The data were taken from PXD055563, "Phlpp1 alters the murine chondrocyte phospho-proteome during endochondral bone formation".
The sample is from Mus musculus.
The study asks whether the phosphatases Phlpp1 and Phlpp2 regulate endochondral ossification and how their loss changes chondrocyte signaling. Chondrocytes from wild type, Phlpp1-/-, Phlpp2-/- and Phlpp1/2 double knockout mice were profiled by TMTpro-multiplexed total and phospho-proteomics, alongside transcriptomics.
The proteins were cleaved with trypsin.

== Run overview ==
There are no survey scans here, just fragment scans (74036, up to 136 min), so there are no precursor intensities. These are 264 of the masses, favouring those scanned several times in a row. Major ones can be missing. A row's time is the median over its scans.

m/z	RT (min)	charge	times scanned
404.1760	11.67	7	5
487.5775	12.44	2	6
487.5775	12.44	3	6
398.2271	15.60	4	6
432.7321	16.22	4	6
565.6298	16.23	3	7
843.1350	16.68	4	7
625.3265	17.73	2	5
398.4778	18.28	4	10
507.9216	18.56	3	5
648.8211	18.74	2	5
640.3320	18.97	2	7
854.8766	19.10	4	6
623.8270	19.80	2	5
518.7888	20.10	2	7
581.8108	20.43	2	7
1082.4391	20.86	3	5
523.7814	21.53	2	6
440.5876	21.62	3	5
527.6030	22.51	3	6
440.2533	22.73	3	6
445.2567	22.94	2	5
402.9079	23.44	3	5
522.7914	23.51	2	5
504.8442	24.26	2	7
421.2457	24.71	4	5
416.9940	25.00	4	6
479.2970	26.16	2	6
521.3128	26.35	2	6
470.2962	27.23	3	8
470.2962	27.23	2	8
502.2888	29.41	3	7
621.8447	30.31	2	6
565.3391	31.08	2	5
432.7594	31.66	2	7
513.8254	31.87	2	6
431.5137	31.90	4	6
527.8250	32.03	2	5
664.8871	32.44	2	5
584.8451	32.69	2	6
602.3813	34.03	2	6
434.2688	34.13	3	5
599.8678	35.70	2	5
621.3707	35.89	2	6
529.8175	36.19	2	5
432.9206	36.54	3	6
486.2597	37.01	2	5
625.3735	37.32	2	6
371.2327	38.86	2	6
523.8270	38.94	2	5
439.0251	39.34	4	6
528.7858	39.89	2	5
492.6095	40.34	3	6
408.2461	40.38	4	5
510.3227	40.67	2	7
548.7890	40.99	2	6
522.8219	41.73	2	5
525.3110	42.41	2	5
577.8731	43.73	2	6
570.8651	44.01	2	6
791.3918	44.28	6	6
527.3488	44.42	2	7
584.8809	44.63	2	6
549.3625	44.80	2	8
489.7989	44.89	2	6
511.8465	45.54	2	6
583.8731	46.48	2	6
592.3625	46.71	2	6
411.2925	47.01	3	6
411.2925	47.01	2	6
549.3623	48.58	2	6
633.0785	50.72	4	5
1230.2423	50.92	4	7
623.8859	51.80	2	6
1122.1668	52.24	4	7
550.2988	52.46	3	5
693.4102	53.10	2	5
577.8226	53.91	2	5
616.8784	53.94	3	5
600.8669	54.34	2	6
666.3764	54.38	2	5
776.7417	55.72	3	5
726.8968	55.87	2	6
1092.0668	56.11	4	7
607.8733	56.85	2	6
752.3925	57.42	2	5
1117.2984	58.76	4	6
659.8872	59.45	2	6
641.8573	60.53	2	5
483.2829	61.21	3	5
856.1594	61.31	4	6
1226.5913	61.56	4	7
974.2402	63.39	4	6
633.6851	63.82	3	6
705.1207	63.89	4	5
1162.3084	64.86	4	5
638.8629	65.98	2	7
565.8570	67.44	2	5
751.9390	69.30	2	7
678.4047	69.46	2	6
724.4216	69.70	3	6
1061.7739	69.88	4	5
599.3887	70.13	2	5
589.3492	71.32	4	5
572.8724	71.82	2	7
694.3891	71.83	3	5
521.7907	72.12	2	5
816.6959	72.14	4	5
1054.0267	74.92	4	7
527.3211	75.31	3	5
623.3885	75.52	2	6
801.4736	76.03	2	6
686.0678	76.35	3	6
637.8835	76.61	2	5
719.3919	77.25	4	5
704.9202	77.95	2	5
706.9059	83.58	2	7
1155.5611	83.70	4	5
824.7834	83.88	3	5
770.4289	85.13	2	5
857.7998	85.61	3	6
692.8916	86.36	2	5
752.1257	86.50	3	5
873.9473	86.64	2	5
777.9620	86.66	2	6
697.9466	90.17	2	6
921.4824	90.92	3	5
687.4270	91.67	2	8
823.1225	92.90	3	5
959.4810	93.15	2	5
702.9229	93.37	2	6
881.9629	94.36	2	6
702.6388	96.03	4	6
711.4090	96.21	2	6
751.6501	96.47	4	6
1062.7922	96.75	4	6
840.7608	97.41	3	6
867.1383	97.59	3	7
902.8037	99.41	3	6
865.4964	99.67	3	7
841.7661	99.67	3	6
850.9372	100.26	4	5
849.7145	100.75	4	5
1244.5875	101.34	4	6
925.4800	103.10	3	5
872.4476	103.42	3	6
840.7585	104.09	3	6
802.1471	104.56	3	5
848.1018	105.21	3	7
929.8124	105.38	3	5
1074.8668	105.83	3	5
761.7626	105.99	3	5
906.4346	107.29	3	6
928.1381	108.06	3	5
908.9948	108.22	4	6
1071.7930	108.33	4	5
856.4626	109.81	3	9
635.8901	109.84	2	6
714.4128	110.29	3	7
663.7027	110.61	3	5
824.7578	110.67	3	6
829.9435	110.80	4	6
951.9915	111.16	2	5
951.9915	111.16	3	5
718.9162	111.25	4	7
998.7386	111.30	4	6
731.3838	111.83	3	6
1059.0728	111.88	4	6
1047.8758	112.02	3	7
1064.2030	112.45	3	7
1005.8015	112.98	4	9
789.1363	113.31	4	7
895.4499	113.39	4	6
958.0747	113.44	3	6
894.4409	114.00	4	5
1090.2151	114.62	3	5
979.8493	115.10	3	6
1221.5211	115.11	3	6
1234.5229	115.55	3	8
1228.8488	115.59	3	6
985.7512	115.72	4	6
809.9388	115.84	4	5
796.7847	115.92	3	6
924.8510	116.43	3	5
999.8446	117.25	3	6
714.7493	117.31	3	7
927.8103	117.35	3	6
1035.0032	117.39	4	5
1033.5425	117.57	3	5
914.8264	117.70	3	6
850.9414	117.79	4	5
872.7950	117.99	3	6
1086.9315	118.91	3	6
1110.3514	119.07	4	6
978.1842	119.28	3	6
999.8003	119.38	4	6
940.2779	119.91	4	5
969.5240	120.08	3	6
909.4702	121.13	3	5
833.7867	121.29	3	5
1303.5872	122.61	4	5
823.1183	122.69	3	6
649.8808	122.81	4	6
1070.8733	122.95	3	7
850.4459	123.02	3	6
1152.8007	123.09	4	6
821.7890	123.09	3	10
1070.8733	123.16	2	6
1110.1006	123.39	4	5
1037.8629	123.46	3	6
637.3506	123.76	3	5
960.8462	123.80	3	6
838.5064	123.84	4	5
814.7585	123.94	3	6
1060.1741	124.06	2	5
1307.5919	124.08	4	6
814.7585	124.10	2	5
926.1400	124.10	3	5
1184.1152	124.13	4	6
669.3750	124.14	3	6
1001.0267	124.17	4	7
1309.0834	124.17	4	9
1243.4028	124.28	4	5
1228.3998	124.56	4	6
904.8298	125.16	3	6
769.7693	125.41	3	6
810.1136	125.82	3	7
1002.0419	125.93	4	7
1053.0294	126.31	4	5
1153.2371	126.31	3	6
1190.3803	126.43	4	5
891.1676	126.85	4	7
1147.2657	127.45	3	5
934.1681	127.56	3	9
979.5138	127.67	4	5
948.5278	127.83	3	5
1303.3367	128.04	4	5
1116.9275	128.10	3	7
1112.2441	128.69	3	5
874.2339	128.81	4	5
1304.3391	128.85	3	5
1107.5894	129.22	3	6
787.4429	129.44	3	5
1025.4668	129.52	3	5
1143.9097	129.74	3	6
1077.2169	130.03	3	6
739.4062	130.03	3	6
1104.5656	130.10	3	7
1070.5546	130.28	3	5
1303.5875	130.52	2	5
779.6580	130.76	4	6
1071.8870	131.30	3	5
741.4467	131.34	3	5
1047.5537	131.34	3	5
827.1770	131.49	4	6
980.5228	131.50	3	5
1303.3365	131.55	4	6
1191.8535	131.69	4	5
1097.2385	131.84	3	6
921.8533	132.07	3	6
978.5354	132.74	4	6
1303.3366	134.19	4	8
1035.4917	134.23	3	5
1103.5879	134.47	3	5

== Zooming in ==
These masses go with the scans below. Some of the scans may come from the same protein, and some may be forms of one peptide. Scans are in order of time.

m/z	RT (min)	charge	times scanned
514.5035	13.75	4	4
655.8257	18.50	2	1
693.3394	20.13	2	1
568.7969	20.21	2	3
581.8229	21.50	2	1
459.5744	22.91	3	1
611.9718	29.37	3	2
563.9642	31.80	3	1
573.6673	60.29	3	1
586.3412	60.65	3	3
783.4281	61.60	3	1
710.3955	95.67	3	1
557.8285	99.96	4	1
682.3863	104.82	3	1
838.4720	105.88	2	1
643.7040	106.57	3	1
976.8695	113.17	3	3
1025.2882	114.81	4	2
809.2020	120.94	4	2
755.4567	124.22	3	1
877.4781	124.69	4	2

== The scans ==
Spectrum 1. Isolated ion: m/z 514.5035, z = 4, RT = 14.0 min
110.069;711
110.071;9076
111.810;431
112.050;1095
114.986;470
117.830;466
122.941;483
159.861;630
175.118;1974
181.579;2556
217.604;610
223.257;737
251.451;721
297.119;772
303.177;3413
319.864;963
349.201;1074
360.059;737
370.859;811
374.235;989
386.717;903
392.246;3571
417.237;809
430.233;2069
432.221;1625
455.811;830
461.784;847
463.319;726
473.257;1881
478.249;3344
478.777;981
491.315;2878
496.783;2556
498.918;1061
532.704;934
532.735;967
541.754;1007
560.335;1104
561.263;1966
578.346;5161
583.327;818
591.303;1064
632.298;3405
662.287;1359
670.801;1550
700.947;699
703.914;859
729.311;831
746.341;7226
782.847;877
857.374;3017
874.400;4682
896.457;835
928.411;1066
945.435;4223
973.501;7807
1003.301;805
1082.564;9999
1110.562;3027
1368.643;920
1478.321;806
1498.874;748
Assignment: (tmtpro)-SVSHGSNHAQNAEEQR
Assignment confidence: confident
From: Protein PRRC2C (Prrc2c, Q3TLH4)
Explained peaks: Imm-H at 110.071, y1+ at 175.118, y2+ at 303.177, b4-H2O++ at 349.201, b8+++ at 370.859, b5++ at 386.717, b1+ at 392.246, b6++ at 430.233, y3+ at 432.221, a2+ at 463.319, b7-H2O++ at 478.249, b2+ at 491.315, b12+++ at 498.918, y9++ at 541.754, b3-H2O+ at 560.335, y4+ at 561.263, b3+ at 578.346, b9++ at 591.303, y5+ at 632.298, y12-NH3++ at 662.287, y12++ at 670.801, y6-NH3+ at 729.311, y6+ at 746.341, y14++ at 782.847, y7-NH3+ at 857.374, y7+ at 874.400, y8-NH3+ at 928.411, y8+ at 945.435, b7+ at 973.501, a8+ at 1082.564, b8+ at 1110.562

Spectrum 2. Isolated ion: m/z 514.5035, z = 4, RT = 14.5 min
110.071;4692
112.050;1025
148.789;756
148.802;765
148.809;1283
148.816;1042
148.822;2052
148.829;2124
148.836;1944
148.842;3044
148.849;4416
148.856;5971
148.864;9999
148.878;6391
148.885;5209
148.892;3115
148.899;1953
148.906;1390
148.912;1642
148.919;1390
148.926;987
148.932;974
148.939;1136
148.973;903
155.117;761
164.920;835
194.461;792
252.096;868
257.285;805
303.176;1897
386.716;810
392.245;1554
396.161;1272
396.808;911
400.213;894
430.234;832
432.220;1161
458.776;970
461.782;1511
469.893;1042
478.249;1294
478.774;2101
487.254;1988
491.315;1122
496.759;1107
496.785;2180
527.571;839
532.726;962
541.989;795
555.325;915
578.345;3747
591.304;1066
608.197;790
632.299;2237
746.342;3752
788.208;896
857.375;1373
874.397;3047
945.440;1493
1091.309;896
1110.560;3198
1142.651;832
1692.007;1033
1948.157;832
Same precursor as scan 1. Recurring here: that scan's b8+, b9++, y2+, y3+, y5+, y6+, y7+ and y8+.
Assignment: (tmtpro)-SVSHGSNHAQNAEEQR
Assignment confidence: confident
From: Protein PRRC2C (Prrc2c, Q3TLH4)
Explained peaks: Imm-H at 110.071, y2+ at 303.176, b5++ at 386.716, b1+ at 392.245, HGSN internal at 396.161, b6++ at 430.234, y3+ at 432.220, b7-H2O++ at 478.249, b7++ at 487.254, b2+ at 491.315, b3+ at 578.345, b9++ at 591.304, y5+ at 632.299, y6+ at 746.342, y7-NH3+ at 857.375, y7+ at 874.397, y8+ at 945.440, b8+ at 1110.560

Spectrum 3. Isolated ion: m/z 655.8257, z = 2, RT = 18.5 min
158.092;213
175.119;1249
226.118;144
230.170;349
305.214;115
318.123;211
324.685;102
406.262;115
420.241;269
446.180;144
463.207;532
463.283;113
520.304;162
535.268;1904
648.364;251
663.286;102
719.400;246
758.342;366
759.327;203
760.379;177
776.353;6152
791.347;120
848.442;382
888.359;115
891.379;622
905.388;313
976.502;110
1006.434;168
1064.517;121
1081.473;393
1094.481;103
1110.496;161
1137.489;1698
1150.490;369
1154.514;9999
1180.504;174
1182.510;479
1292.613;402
Assignment: (tmtpro)-TNQAEQC(cam)R
Assignment confidence: probable
From: Signal recognition particle subunit SRP72 (Srp72, F8VQC1)
Explained peaks: y1-NH3+ at 158.092, y1+ at 175.119, intact tag at 305.214, y2-NH3+ at 318.123, b1+ at 406.262, y3-NH3+ at 446.180, y3+ at 463.207, b2+ at 520.304, b3+ at 648.364, y5+ at 663.286, b4+ at 719.400, y6+ at 791.347, b5+ at 848.442, y7-NH3+ at 888.359, y7+ at 905.388, b6+ at 976.502

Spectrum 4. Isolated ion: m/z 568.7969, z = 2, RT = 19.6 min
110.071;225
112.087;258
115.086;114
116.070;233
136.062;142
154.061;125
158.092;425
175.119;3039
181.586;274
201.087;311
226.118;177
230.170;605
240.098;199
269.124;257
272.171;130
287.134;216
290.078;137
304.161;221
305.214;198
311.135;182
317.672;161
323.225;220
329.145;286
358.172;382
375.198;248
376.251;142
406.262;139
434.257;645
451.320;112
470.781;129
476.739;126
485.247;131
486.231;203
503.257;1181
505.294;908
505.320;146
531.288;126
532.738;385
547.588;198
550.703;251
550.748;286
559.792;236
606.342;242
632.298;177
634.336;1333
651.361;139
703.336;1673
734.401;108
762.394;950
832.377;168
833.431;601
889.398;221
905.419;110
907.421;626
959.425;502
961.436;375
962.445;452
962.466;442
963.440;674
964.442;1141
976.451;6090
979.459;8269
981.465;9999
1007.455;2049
Assignment: (tmtpro)-EAEQAER
Assignment confidence: confident
From: Apoptotic chromatin condensation inducer in the nucleus (Acin1, Q9JIX8)
Explained peaks: Imm-R-NH3 at 112.087, y1-NH3+ at 158.092, y1+ at 175.119, y2-NH3+ at 287.134, y2+ at 304.161, intact tag at 305.214, AEQ-H2O internal at 311.135, AEQ internal at 329.145, y3-NH3+ at 358.172, y3+ at 375.198, a1+ at 406.262, b1+ at 434.257, y4-H2O+ at 485.247, y4-NH3+ at 486.231, y4+ at 503.257, b2+ at 505.294, precursor-H2O++ at 559.792, a3+ at 606.342, y5+ at 632.298, b3+ at 634.336, y6+ at 703.336, a4+ at 734.401, b4+ at 762.394, b5+ at 833.431, b6+ at 962.466

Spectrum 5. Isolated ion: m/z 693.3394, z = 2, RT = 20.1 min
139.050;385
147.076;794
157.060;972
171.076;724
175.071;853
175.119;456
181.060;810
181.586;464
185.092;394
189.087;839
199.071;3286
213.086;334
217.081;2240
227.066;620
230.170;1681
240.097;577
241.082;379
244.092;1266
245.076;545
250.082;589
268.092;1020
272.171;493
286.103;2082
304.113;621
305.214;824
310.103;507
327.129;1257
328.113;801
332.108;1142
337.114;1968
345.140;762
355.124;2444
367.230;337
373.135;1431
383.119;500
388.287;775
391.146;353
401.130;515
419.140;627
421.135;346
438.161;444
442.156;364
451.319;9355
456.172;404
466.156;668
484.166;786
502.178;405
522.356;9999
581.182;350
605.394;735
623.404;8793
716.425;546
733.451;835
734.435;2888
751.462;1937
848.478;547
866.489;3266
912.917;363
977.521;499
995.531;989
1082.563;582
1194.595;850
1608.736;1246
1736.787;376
Assignment: ESSSEDQTAK(tmtpro)
Assignment confidence: confident
From: Protein PRRC2C (Prrc2c, Q3TLH4)
Explained peaks: SS-CO internal at 147.076, SS-H2O internal at 157.060, SS internal at 175.071, a2+ at 189.087, b2-H2O+ at 199.071, b2+ at 217.081, ED-H2O internal at 227.066, DQ internal at 244.092, ED internal at 245.076, b3-H2O+ at 286.103, b3+ at 304.113, intact tag at 305.214, DQT-H2O internal at 327.129, SED internal at 332.108, DQT internal at 345.140, b4-H2O+ at 373.135, b4+ at 391.146, SSED internal at 419.140, y1+ at 451.319, b5-H2O+ at 502.178, y2+ at 522.356, y3-H2O+ at 605.394, y3+ at 623.404, y4-H2O+ at 733.451, y4-NH3+ at 734.435, y4+ at 751.462, y5-H2O+ at 848.478, y5+ at 866.489, y6-H2O+ at 977.521, y6+ at 995.531, y7+ at 1082.563

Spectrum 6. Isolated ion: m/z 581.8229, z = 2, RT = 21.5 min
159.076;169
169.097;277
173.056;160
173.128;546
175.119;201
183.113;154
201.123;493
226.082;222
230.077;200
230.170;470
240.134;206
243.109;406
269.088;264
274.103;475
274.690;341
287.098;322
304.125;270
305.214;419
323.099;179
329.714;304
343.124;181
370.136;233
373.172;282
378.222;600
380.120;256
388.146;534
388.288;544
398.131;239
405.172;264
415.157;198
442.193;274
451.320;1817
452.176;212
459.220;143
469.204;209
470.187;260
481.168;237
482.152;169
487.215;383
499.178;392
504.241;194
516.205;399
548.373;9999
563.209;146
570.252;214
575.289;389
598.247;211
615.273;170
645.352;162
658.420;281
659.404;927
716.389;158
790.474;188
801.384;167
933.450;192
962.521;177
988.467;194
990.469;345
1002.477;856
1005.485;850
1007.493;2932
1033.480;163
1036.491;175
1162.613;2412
Assignment: VTGDNQPK(tmtpro)
Assignment confidence: confident
From: Signal recognition particle subunit SRP72 (Srp72, F8VQC1)
Explained peaks: TG internal at 159.076, GD internal at 173.056, a2+ at 173.128, b2-H2O+ at 183.113, b2+ at 201.123, DN internal at 230.077, b3-H2O+ at 240.134, NQ internal at 243.109, TGD internal at 274.103, GDN internal at 287.098, intact tag at 305.214, b4+ at 373.172, TGDN internal at 388.146, GDNQ internal at 415.157, y1+ at 451.320, a5+ at 459.220, b5-H2O+ at 469.204, b5-NH3+ at 470.187, b5+ at 487.215, y2+ at 548.373, b6-NH3+ at 598.247, b6+ at 615.273, y3-H2O+ at 658.420, y3-NH3+ at 659.404, y4+ at 790.474, y6+ at 962.521

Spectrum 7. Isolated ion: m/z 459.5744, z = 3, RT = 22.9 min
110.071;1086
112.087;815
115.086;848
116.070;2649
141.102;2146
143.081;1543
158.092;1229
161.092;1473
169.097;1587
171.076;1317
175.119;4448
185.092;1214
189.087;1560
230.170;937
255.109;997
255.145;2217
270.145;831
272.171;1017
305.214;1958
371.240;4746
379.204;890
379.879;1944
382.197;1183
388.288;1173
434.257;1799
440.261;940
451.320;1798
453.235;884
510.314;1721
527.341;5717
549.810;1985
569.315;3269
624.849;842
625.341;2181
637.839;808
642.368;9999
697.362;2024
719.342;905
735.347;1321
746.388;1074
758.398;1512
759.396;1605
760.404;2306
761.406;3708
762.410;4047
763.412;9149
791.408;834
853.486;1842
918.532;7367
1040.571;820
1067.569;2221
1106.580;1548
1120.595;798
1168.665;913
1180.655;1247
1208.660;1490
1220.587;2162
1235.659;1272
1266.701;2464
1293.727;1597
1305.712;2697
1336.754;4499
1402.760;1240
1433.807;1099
Assignment: (tmtpro)-EEGN(deam)DRPVR
Assignment confidence: confident
From: Protein PRRC2C (Prrc2c, Q3TLH4)
Explained peaks: Imm-R-NH3 at 112.087, y1-NH3+ at 158.092, y1+ at 175.119, intact tag at 305.214, y3+ at 371.240, y6++ at 379.204, b1+ at 434.257, y4-NH3+ at 510.314, y4+ at 527.341, y5-NH3+ at 625.341, y5+ at 642.368, b4+ at 735.347

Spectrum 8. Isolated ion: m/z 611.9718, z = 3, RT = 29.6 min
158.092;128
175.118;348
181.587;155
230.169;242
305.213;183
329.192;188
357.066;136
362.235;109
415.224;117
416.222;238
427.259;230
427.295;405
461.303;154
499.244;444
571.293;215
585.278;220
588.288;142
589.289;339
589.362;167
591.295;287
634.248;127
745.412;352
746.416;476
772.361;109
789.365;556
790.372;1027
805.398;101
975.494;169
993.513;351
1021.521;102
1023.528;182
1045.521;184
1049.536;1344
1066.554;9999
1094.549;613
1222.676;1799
Assignment: (tmtpro)-GVQAGNSDTEGGQPGR
Assignment confidence: probable
From: Apoptotic chromatin condensation inducer in the nucleus (Acin1, Q9JIX8)
Explained peaks: y1-NH3+ at 158.092, y1+ at 175.118, intact tag at 305.213, y3+ at 329.192, b1+ at 362.235, b2+ at 461.303, y6+ at 571.293, b3+ at 589.362

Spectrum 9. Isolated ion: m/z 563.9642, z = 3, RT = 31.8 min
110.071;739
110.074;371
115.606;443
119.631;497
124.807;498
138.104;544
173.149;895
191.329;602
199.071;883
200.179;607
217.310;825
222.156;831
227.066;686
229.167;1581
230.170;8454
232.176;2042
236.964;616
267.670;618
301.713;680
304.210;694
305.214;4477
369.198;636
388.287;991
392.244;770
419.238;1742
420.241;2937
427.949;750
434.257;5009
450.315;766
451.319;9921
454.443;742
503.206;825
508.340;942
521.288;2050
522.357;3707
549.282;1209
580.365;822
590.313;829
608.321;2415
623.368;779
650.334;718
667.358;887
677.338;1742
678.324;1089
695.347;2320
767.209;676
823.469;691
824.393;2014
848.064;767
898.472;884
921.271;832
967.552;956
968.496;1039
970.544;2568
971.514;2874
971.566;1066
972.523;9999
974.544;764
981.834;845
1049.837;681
Compared with scan 5, this peptide measures about 304.21 Da heavier. Shared peaks include scan 5's y1+ and y2+. Moved by the same mass: that scan's b2+ to 521.288, b3+ to 608.321, b4+ to 695.347.
Assignment: (tmtpro)-ESSSEDQTAK(tmtpro)
Assignment confidence: probable
From: Protein PRRC2C (Prrc2c, Q3TLH4)
Explained peaks: intact tag at 305.214, b1+ at 434.257, y1+ at 451.319, b2+ at 521.288, y2+ at 522.357, b3-H2O+ at 590.313, b3+ at 608.321, a4+ at 667.358, b4-H2O+ at 677.338, b4+ at 695.347, b5+ at 824.393

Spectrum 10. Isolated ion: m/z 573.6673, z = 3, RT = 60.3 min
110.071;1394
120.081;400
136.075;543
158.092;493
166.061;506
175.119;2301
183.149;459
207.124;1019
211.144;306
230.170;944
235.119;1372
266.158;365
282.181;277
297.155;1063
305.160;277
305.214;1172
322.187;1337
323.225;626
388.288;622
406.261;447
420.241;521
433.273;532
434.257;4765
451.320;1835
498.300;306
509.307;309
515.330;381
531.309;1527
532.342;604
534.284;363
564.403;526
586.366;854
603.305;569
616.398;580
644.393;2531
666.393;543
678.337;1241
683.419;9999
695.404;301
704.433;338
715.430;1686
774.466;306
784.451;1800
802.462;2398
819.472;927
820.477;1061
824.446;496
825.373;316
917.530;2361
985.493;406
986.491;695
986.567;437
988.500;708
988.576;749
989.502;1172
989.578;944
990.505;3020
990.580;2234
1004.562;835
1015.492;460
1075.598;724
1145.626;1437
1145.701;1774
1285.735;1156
Assignment: (tmtpro)-EPLASPHPAQLVR
Assignment confidence: confident
From: a variant or close relative of Apoptotic chromatin condensation inducer in the nucleus (Acin1, Q9JIX8)
Explained peaks: Imm-H at 110.071, y1-NH3+ at 158.092, y1+ at 175.119, PL-CO internal at 183.149, PH-CO internal at 207.124, PL internal at 211.144, PH internal at 235.119, PLA internal at 282.181, PAQ internal at 297.155, intact tag at 305.214, a1+ at 406.261, b1+ at 434.257, y4-NH3+ at 498.300, PAQLV internal at 509.307, y4+ at 515.330, b2+ at 531.309, y5+ at 586.366, a3+ at 616.398, b3+ at 644.393, y6-NH3+ at 666.393, y6+ at 683.419, b4+ at 715.430, a5+ at 774.466, b5-H2O+ at 784.451, b5+ at 802.462, y7+ at 820.477, y8+ at 917.530, y9+ at 1004.562, y10+ at 1075.598, y12+ at 1285.735

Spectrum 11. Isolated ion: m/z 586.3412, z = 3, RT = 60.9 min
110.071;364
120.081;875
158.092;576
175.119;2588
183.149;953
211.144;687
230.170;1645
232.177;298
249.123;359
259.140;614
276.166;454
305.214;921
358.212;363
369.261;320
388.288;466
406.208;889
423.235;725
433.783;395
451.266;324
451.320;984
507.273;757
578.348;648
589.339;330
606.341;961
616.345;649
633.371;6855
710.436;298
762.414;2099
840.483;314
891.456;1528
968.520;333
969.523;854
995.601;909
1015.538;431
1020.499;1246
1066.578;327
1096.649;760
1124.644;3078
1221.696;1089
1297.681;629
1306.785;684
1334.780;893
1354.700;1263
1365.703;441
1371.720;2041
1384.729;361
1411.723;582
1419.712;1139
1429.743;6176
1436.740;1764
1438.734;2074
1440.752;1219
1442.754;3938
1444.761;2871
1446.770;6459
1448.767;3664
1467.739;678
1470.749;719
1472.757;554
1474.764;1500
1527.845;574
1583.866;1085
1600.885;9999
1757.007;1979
Assignment: (tmtpro)-K(tmtpro)EEEPIFTR
Assignment confidence: confident
From: Protein PRRC2C (Prrc2c, Q3TLH4)
Explained peaks: Imm-F at 120.081, y1-NH3+ at 158.092, y1+ at 175.119, y2-NH3+ at 259.140, y2+ at 276.166, intact tag at 305.214, PIF internal at 358.212, b1++ at 369.261, y3-NH3+ at 406.208, y3+ at 423.235, b2++ at 433.783, y5-NH3+ at 616.345, y5+ at 633.371, y6+ at 762.414, y7+ at 891.456, b3+ at 995.601, y8+ at 1020.499, a4+ at 1096.649, b4+ at 1124.644, b5+ at 1221.696, a6+ at 1306.785, b6+ at 1334.780, precursor+ at 1757.007

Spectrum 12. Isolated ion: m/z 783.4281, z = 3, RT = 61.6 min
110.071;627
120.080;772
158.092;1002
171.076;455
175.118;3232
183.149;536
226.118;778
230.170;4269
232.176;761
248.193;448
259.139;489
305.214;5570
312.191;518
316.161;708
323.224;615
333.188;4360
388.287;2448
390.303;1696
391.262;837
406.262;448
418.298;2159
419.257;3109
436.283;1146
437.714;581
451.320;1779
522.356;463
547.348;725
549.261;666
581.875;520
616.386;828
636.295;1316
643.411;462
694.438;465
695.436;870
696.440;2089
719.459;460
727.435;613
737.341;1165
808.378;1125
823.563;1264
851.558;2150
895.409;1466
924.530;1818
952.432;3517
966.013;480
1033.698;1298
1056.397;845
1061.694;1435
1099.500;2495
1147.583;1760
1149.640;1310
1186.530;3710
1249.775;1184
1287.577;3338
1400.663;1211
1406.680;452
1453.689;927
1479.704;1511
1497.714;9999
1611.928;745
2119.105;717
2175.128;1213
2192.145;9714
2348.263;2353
Assignment: (tmtpro)-NK(tmtpro)PLTSFGSATSSEGTR
Assignment confidence: confident
From: Protein PRRC2C (Prrc2c, Q3TLH4)
Explained peaks: Imm-F at 120.080, y1-NH3+ at 158.092, y1+ at 175.118, y2-NH3+ at 259.139, intact tag at 305.214, PLT internal at 312.191, y3-NH3+ at 316.161, y3+ at 333.188, a1+ at 391.262, b1+ at 419.257, y5+ at 549.261, b5++ at 581.875, b6-H2O++ at 616.386, y6+ at 636.295, b8++ at 727.435, y7+ at 737.341, y8+ at 808.378, a2+ at 823.563, b2+ at 851.558, y9+ at 895.409, y10+ at 952.432, a4+ at 1033.698, b4+ at 1061.694, y11+ at 1099.500, y12+ at 1186.530, b6+ at 1249.775, y13+ at 1287.577, y14+ at 1400.663, y15-H2O+ at 1479.704, y15+ at 1497.714, b10+ at 1611.928, precursor+ at 2348.263

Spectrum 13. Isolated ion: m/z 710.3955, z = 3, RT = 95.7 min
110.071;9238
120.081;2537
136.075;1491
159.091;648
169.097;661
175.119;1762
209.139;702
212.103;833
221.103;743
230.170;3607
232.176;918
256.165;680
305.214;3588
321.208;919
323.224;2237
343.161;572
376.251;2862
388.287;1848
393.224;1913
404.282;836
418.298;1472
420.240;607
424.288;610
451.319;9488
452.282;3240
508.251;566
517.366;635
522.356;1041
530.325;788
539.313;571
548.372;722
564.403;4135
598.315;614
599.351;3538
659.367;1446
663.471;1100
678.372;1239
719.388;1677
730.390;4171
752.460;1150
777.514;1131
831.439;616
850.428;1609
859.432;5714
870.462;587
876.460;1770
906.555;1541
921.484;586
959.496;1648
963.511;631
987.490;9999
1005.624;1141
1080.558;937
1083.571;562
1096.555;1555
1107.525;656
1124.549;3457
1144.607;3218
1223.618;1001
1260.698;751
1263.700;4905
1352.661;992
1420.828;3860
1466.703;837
Assignment: (tmtpro)-FFMEQHVENVLK(tmtpro)
Assignment confidence: possible
Could also be: (tmtpro)-FFMEQHVENVIK(tmtpro), possible
From: Serine/threonine-protein kinase LATS1 (Lats1, Q8BYR2) (or a close relative)
Explained peaks (first sequence): Imm-H at 110.071, Imm-F at 120.081, intact tag at 305.214, VEN internal at 343.161, a1+ at 424.288, y1+ at 451.319, b1+ at 452.282, y2+ at 564.403, b2+ at 599.351, y3+ at 663.471, b3+ at 730.390, y4+ at 777.514, a4+ at 831.439, b4+ at 859.432, y5+ at 906.555, a5+ at 959.496, b5+ at 987.490, y6+ at 1005.624, a6+ at 1096.555, b6-NH3+ at 1107.525, b6+ at 1124.549, b7+ at 1223.618, b8+ at 1352.661, b9+ at 1466.703

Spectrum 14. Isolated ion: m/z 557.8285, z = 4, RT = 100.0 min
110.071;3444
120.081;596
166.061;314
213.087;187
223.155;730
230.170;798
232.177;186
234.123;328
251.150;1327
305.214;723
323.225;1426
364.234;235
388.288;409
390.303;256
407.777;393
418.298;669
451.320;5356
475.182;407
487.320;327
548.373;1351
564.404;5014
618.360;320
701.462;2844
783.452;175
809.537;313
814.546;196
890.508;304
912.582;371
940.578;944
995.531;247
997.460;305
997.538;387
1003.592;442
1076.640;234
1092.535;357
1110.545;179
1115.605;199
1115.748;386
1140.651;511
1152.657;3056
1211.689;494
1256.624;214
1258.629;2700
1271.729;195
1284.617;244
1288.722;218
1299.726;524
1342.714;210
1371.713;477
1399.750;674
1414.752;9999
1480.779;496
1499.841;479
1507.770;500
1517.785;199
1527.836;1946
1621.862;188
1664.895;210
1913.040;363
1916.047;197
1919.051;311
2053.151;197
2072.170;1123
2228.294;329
Assignment: (tmtpro)-MVGLANLHAMGIAPPK(tmtpro)
Assignment confidence: confident
From: U4/U6 small nuclear ribonucleoprotein Prp3 (Prpf3, Q922U1)
Explained peaks: Imm-H at 110.071, intact tag at 305.214, y1+ at 451.320, y2+ at 548.373, b6+ at 890.508, b7+ at 1003.592, b8+ at 1140.651, b9+ at 1211.689, b11+ at 1399.750, precursor+ at 2228.294

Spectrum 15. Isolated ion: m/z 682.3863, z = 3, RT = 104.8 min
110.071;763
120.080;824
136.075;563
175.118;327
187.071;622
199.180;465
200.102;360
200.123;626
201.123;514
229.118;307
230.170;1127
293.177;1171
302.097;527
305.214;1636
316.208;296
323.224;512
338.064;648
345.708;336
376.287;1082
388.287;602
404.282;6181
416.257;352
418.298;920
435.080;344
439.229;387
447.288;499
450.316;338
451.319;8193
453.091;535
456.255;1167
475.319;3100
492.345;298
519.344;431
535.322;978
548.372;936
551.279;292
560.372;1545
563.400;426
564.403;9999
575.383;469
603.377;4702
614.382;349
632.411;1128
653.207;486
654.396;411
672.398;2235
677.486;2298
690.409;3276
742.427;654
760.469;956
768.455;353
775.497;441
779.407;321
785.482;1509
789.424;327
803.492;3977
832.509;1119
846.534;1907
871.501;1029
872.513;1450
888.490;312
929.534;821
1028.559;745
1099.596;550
Assignment: (tmtpro)-VAQSLC(triox)GEDLIIK(tmtpro)
Assignment confidence: likely
From: TAR DNA-binding protein 43 (Tardbp, Q921F2), if the peptide is right
Explained peaks: GE internal at 187.071, AQ internal at 200.102, SL internal at 201.123, DL internal at 229.118, GED internal at 302.097, intact tag at 305.214, C(triox)GE internal at 338.064, a1+ at 376.287, b1+ at 404.282, y1+ at 451.319, C(triox)GED internal at 453.091, b2+ at 475.319, y2+ at 564.403, a3+ at 575.383, b3+ at 603.377, b4-H2O+ at 672.398, y3+ at 677.486, b4+ at 690.409, a5+ at 775.497, b5-H2O+ at 785.482, b5+ at 803.492

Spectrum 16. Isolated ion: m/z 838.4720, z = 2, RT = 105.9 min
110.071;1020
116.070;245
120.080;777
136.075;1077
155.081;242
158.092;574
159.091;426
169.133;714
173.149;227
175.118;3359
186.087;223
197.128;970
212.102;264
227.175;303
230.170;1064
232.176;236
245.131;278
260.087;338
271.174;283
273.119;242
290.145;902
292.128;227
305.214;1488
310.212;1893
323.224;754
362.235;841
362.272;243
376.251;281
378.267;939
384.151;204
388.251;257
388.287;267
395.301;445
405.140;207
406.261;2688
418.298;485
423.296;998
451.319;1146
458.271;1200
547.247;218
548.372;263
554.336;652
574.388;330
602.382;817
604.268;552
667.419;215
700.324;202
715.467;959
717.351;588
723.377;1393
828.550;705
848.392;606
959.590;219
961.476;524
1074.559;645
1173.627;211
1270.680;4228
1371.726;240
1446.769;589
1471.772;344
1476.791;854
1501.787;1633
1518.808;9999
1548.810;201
Assignment: (tmtpro)-TPVLLMLGQEDR
Assignment confidence: confident
From: Acylamino-acid-releasing enzyme (Apeh, Q8R146)
Explained peaks: y1-NH3+ at 158.092, y1+ at 175.118, y2-NH3+ at 273.119, y2+ at 290.145, intact tag at 305.214, PVL internal at 310.212, a1+ at 378.267, b1+ at 406.261, PVLL internal at 423.296, y4+ at 547.247, PVLLM internal at 554.336, a3+ at 574.388, b3+ at 602.382, y5+ at 604.268, PVLLML internal at 667.419, y6-NH3+ at 700.324, b4+ at 715.467, y6+ at 717.351, b5+ at 828.550, y7+ at 848.392, b6+ at 959.590, y8+ at 961.476, y9+ at 1074.559, y10+ at 1173.627, y11+ at 1270.680

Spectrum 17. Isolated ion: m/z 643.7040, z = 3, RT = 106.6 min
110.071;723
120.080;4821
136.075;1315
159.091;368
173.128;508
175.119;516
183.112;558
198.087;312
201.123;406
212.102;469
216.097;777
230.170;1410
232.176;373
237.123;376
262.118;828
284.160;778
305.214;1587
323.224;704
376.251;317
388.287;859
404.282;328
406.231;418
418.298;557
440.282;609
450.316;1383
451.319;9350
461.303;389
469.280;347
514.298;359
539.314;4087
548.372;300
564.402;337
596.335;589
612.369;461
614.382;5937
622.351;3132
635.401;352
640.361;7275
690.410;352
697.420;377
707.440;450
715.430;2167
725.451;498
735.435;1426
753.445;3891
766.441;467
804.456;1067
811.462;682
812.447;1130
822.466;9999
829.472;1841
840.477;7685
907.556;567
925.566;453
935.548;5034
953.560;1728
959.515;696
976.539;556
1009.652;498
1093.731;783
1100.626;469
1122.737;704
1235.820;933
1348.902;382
Assignment: (tmtpro)-YATLSLFNTYK(tmtpro)
Assignment confidence: confident
From: Protein PRRC2C (Prrc2c, Q3TLH4)
Explained peaks: Imm-F at 120.080, Imm-Y at 136.075, LS-CO internal at 173.128, LS-H2O internal at 183.112, NT-H2O internal at 198.087, LS internal at 201.123, NT internal at 216.097, FN internal at 262.118, intact tag at 305.214, y4-H2O++ at 406.231, a1+ at 440.282, y1+ at 451.319, b2+ at 539.314, a3+ at 612.369, y2+ at 614.382, b3-H2O+ at 622.351, b3+ at 640.361, y3-H2O+ at 697.420, y3+ at 715.430, a4+ at 725.451, b4-H2O+ at 735.435, b4+ at 753.445, y4-H2O+ at 811.462, y4-NH3+ at 812.447, b5-H2O+ at 822.466, y4+ at 829.472, b5+ at 840.477, a6+ at 925.566, b6-H2O+ at 935.548, b6+ at 953.560, y5-NH3+ at 959.515, y5+ at 976.539, b7+ at 1100.626

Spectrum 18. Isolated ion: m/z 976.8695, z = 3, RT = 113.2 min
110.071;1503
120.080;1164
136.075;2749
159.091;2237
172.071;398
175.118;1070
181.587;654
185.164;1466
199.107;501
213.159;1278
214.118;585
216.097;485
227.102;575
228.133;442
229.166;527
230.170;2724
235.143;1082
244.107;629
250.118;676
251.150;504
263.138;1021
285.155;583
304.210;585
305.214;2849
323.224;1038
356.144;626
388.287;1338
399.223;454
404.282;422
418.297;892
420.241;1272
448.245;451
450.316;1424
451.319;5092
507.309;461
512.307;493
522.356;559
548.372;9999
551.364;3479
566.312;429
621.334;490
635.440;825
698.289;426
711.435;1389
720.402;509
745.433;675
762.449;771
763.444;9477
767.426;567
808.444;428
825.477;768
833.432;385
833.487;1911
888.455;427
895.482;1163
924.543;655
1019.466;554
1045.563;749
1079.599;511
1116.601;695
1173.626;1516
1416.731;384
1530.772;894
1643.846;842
Assignment: LVEGILHAPDAGWGNLVYVVNYPK(tmtpro)
Assignment confidence: confident
From: TAR DNA-binding protein 43 (Tardbp, Q921F2)
Explained peaks: Imm-H at 110.071, Imm-Y at 136.075, Imm-W at 159.091, GN internal at 172.071, a2+ at 185.164, b2+ at 213.159, VN internal at 214.118, NL internal at 228.133, VY-CO internal at 235.143, GW internal at 244.107, LH internal at 251.150, VY internal at 263.138, GNL internal at 285.155, intact tag at 305.214, b4+ at 399.223, y1+ at 451.319, b5+ at 512.307, y2+ at 548.372, y3+ at 711.435, b7+ at 762.449, y4-NH3+ at 808.444, y4+ at 825.477, b8+ at 833.487, y5+ at 924.543, b10+ at 1045.563, b11+ at 1116.601, b12+ at 1173.626, b14+ at 1416.731, b15+ at 1530.772, b16+ at 1643.846

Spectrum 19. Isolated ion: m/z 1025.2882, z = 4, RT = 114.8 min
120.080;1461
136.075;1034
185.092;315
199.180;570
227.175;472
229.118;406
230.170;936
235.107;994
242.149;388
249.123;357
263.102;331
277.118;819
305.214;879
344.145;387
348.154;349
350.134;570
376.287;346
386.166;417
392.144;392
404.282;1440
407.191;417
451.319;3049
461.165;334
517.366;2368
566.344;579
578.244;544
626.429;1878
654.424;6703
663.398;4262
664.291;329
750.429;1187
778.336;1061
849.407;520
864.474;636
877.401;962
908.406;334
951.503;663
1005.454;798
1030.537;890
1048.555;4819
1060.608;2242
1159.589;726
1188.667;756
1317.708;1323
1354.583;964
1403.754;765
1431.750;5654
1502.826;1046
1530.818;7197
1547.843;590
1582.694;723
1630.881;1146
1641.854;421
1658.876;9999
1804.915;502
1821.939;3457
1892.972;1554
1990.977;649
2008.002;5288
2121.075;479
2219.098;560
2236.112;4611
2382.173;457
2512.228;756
Assignment: (tmtpro)-VLHPPPDQENVQYADLDFEAILLQPSNSPDK(tmtpro)
Assignment confidence: confident
From: Acylamino-acid-releasing enzyme (Apeh, Q8R146)
Explained peaks: Imm-F at 120.080, Imm-Y at 136.075, PS internal at 185.092, IL-CO internal at 199.180, IL internal at 227.175, DL internal at 229.118, YA internal at 235.107, LQ internal at 242.149, FE-CO internal at 249.123, DF internal at 263.102, FE internal at 277.118, intact tag at 305.214, DLD internal at 344.145, FEA internal at 348.154, YAD internal at 350.134, a1+ at 376.287, PSNS internal at 386.166, DFE internal at 392.144, b1+ at 404.282, PPPD internal at 407.191, y1+ at 451.319, b2+ at 517.366, y2+ at 566.344, a3+ at 626.429, b3+ at 654.424, y3+ at 663.398, PPPDQE internal at 664.291, y4+ at 750.429, y5+ at 864.474, y6+ at 951.503, y7-H2O+ at 1030.537, y7+ at 1048.555, b7+ at 1060.608, y8-NH3+ at 1159.589, b8+ at 1188.667, b9+ at 1317.708, a10+ at 1403.754, b10+ at 1431.750, a11+ at 1502.826, b11+ at 1530.818, a12+ at 1630.881, b12-NH3+ at 1641.854, b12+ at 1658.876, b13-NH3+ at 1804.915, b13+ at 1821.939, b14+ at 1892.972, b15-NH3+ at 1990.977, b15+ at 2008.002, b16+ at 2121.075, b17-NH3+ at 2219.098, b17+ at 2236.112, b19+ at 2512.228

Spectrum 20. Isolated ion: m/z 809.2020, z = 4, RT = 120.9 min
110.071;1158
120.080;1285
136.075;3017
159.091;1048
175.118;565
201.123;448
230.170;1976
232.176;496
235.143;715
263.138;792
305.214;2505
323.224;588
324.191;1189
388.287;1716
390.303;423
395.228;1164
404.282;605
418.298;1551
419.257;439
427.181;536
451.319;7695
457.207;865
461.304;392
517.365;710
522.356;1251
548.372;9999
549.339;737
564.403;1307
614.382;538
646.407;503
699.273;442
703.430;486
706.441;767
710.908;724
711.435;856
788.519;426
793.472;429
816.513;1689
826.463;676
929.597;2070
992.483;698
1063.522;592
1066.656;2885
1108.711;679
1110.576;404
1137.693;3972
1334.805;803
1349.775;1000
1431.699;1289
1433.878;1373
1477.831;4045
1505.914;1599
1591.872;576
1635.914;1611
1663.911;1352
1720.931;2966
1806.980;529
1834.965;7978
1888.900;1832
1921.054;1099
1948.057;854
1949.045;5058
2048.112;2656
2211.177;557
Relative to scan 18, this peptide measures about 305.19 Da heavier. Recurring here: scan 18's y1+, y2+ and y3+.
Assignment: (tmtpro)-LVEGILHAPDAGWGNLVYVVN(deam)YPK(tmtpro)
Assignment confidence: probable
Could also be: (tmtpro)-LVEGILHAPDAGWGN(deam)LVYVVNYPK(tmtpro), unlikely
From: TAR DNA-binding protein 43 (Tardbp, Q921F2)
Explained peaks (first sequence): Imm-H at 110.071, Imm-Y at 136.075, Imm-W at 159.091, VY-CO internal at 235.143, VY internal at 263.138, intact tag at 305.214, a1+ at 390.303, b1+ at 418.298, y1+ at 451.319, b2+ at 517.365, y2+ at 548.372, b3+ at 646.407, b4+ at 703.430, b11++ at 710.908, y3+ at 711.435, a5+ at 788.519, b5+ at 816.513, y4+ at 826.463, b6+ at 929.597, b7+ at 1066.656, b8+ at 1137.693, b10+ at 1349.775, b12+ at 1477.831, a13+ at 1635.914, b13+ at 1663.911, b14+ at 1720.931, a15+ at 1806.980, b15+ at 1834.965, b16+ at 1948.057

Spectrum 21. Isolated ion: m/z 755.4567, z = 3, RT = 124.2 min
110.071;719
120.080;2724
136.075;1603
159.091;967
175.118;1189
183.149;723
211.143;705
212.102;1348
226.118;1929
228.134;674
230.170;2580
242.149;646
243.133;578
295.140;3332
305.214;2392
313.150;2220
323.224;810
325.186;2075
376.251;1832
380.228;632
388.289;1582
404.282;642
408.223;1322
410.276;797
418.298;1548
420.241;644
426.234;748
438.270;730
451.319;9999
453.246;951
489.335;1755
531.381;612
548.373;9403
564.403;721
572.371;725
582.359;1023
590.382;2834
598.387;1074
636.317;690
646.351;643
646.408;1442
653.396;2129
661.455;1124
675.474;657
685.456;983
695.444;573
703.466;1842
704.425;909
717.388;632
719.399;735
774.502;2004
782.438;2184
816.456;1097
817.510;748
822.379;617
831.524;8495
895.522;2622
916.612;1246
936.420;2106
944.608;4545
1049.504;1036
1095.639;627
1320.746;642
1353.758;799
Assignment: (tmtpro)-AITIAGIPQSIIECVK(tmtpro)
Assignment confidence: confident
From: Poly(rC)-binding protein 2 (Pcbp2, Q61990)
Explained peaks: IP-CO internal at 183.149, IP internal at 211.143, PQ internal at 226.118, IAG internal at 242.149, IE internal at 243.133, PQS-H2O internal at 295.140, intact tag at 305.214, PQS internal at 313.150, b1+ at 376.251, IPQS internal at 426.234, y1+ at 451.319, b2+ at 489.335, b3-H2O+ at 572.371, b3+ at 590.382, y3+ at 653.396, a4+ at 675.474, b4-H2O+ at 685.456, b4+ at 703.466, b5+ at 774.502, y4+ at 782.438, b6+ at 831.524, y5+ at 895.522, a7+ at 916.612, b7+ at 944.608, y7+ at 1095.639, y9+ at 1320.746

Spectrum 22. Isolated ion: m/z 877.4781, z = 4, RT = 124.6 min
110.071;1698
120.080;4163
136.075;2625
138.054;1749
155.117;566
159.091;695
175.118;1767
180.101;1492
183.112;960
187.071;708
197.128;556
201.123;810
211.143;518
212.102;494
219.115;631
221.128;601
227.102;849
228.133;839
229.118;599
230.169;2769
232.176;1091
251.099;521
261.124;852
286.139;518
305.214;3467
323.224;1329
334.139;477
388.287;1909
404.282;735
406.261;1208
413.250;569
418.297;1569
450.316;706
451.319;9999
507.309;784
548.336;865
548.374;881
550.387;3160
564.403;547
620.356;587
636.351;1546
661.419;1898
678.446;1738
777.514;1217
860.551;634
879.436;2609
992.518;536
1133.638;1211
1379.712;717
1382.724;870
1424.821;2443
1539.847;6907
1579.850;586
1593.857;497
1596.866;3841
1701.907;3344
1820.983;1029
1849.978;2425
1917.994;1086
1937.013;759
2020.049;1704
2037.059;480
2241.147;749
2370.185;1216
Assignment: (tmtpro)-TTEQDLK(tmtpro)DYFSTFGEVLM(ox)VQVK(tmtpro)
Assignment confidence: confident
From: TAR DNA-binding protein 43 (Tardbp, Q921F2)
Explained peaks: Imm-F at 120.080, Imm-Y at 136.075, GE internal at 187.071, DL-CO internal at 201.123, VQ internal at 228.133, DL internal at 229.118, LM(ox) internal at 261.124, GEV internal at 286.139, intact tag at 305.214, FGE internal at 334.139, b1+ at 406.261, y1+ at 451.319, b2+ at 507.309, K(tmtpro)D internal at 548.336, y2+ at 550.387, b3+ at 636.351, y3-NH3+ at 661.419, y3+ at 678.446, y4+ at 777.514, y5-CH4SO+ at 860.551, b5+ at 879.436, b6+ at 992.518, b7+ at 1424.821, b8+ at 1539.847, b10+ at 1849.978, b11+ at 1937.013, b12-H2O+ at 2020.049

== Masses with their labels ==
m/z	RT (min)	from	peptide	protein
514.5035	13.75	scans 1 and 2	(tmtpro)-SVSHGSNHAQNAEEQR	Prrc2c
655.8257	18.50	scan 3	(tmtpro)-TNQAEQC(cam)R	Srp72
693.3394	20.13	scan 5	ESSSEDQTAK(tmtpro)	Prrc2c
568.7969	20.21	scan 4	(tmtpro)-EAEQAER	Acin1
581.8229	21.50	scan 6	VTGDNQPK(tmtpro)	Srp72
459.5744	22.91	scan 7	(tmtpro)-EEGN(deam)DRPVR	Prrc2c
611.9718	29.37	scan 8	(tmtpro)-GVQAGNSDTEGGQPGR	Acin1
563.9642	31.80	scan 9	(tmtpro)-ESSSEDQTAK(tmtpro)	Prrc2c
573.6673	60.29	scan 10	(tmtpro)-EPLASPHPAQLVR	a variant or close relative of Acin1
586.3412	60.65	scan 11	(tmtpro)-K(tmtpro)EEEPIFTR	Prrc2c
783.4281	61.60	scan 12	(tmtpro)-NK(tmtpro)PLTSFGSATSSEGTR	Prrc2c
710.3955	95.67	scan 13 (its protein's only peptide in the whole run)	(tmtpro)-FFMEQHVENVLK(tmtpro) (I or L uncertain)	Lats1 (or a close relative) (rests on one peptide)
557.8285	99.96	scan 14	(tmtpro)-MVGLANLHAMGIAPPK(tmtpro)	Prpf3
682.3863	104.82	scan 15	(tmtpro)-VAQSLC(triox)GEDLIIK(tmtpro) (uncertain)	Tardbp, if the peptide is right
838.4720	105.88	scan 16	(tmtpro)-TPVLLMLGQEDR	Apeh
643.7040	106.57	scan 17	(tmtpro)-YATLSLFNTYK(tmtpro)	Prrc2c
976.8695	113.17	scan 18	LVEGILHAPDAGWGNLVYVVNYPK(tmtpro)	Tardbp
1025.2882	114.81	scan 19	(tmtpro)-VLHPPPDQENVQYADLDFEAILLQPSNSPDK(tmtpro)	Apeh
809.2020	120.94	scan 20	(tmtpro)-LVEGILHAPDAGWGNLVYVVN(deam)YPK(tmtpro) (site uncertain)	Tardbp
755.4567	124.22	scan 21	(tmtpro)-AITIAGIPQSIIECVK(tmtpro)	Pcbp2
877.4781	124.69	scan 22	(tmtpro)-TTEQDLK(tmtpro)DYFSTFGEVLM(ox)VQVK(tmtpro)	Tardbp

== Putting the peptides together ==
- Scans 1, 2, 5, 7, 9, 11, 12 and 17: 6 peptides of Protein PRRC2C (Prrc2c, Q3TLH4). These scans cover residues 17-27, 348-357, 599-607, 899-914, 978-986 and 1976-1992 of its 2846 residues.
- Scans 3 and 6: 2 peptides of Signal recognition particle subunit SRP72 (Srp72, F8VQC1). These scans cover residues 317-324 and 537-544 of its 671 residues.
- Scans 4, 8 and 10: 3 peptides of Apoptotic chromatin condensation inducer in the nucleus (Acin1, Q9JIX8) or of its close relatives.
- Scans 16 and 19: 2 peptides of Acylamino-acid-releasing enzyme (Apeh, Q8R146). These scans cover residues 467-497 and 665-676 of its 732 residues.
- Scans 18, 20 and 22: 2 peptides of TAR DNA-binding protein 43 (Tardbp, Q921F2). These scans cover residues 56-79 and 115-136 of its 414 residues. Scan 15 may belong here too.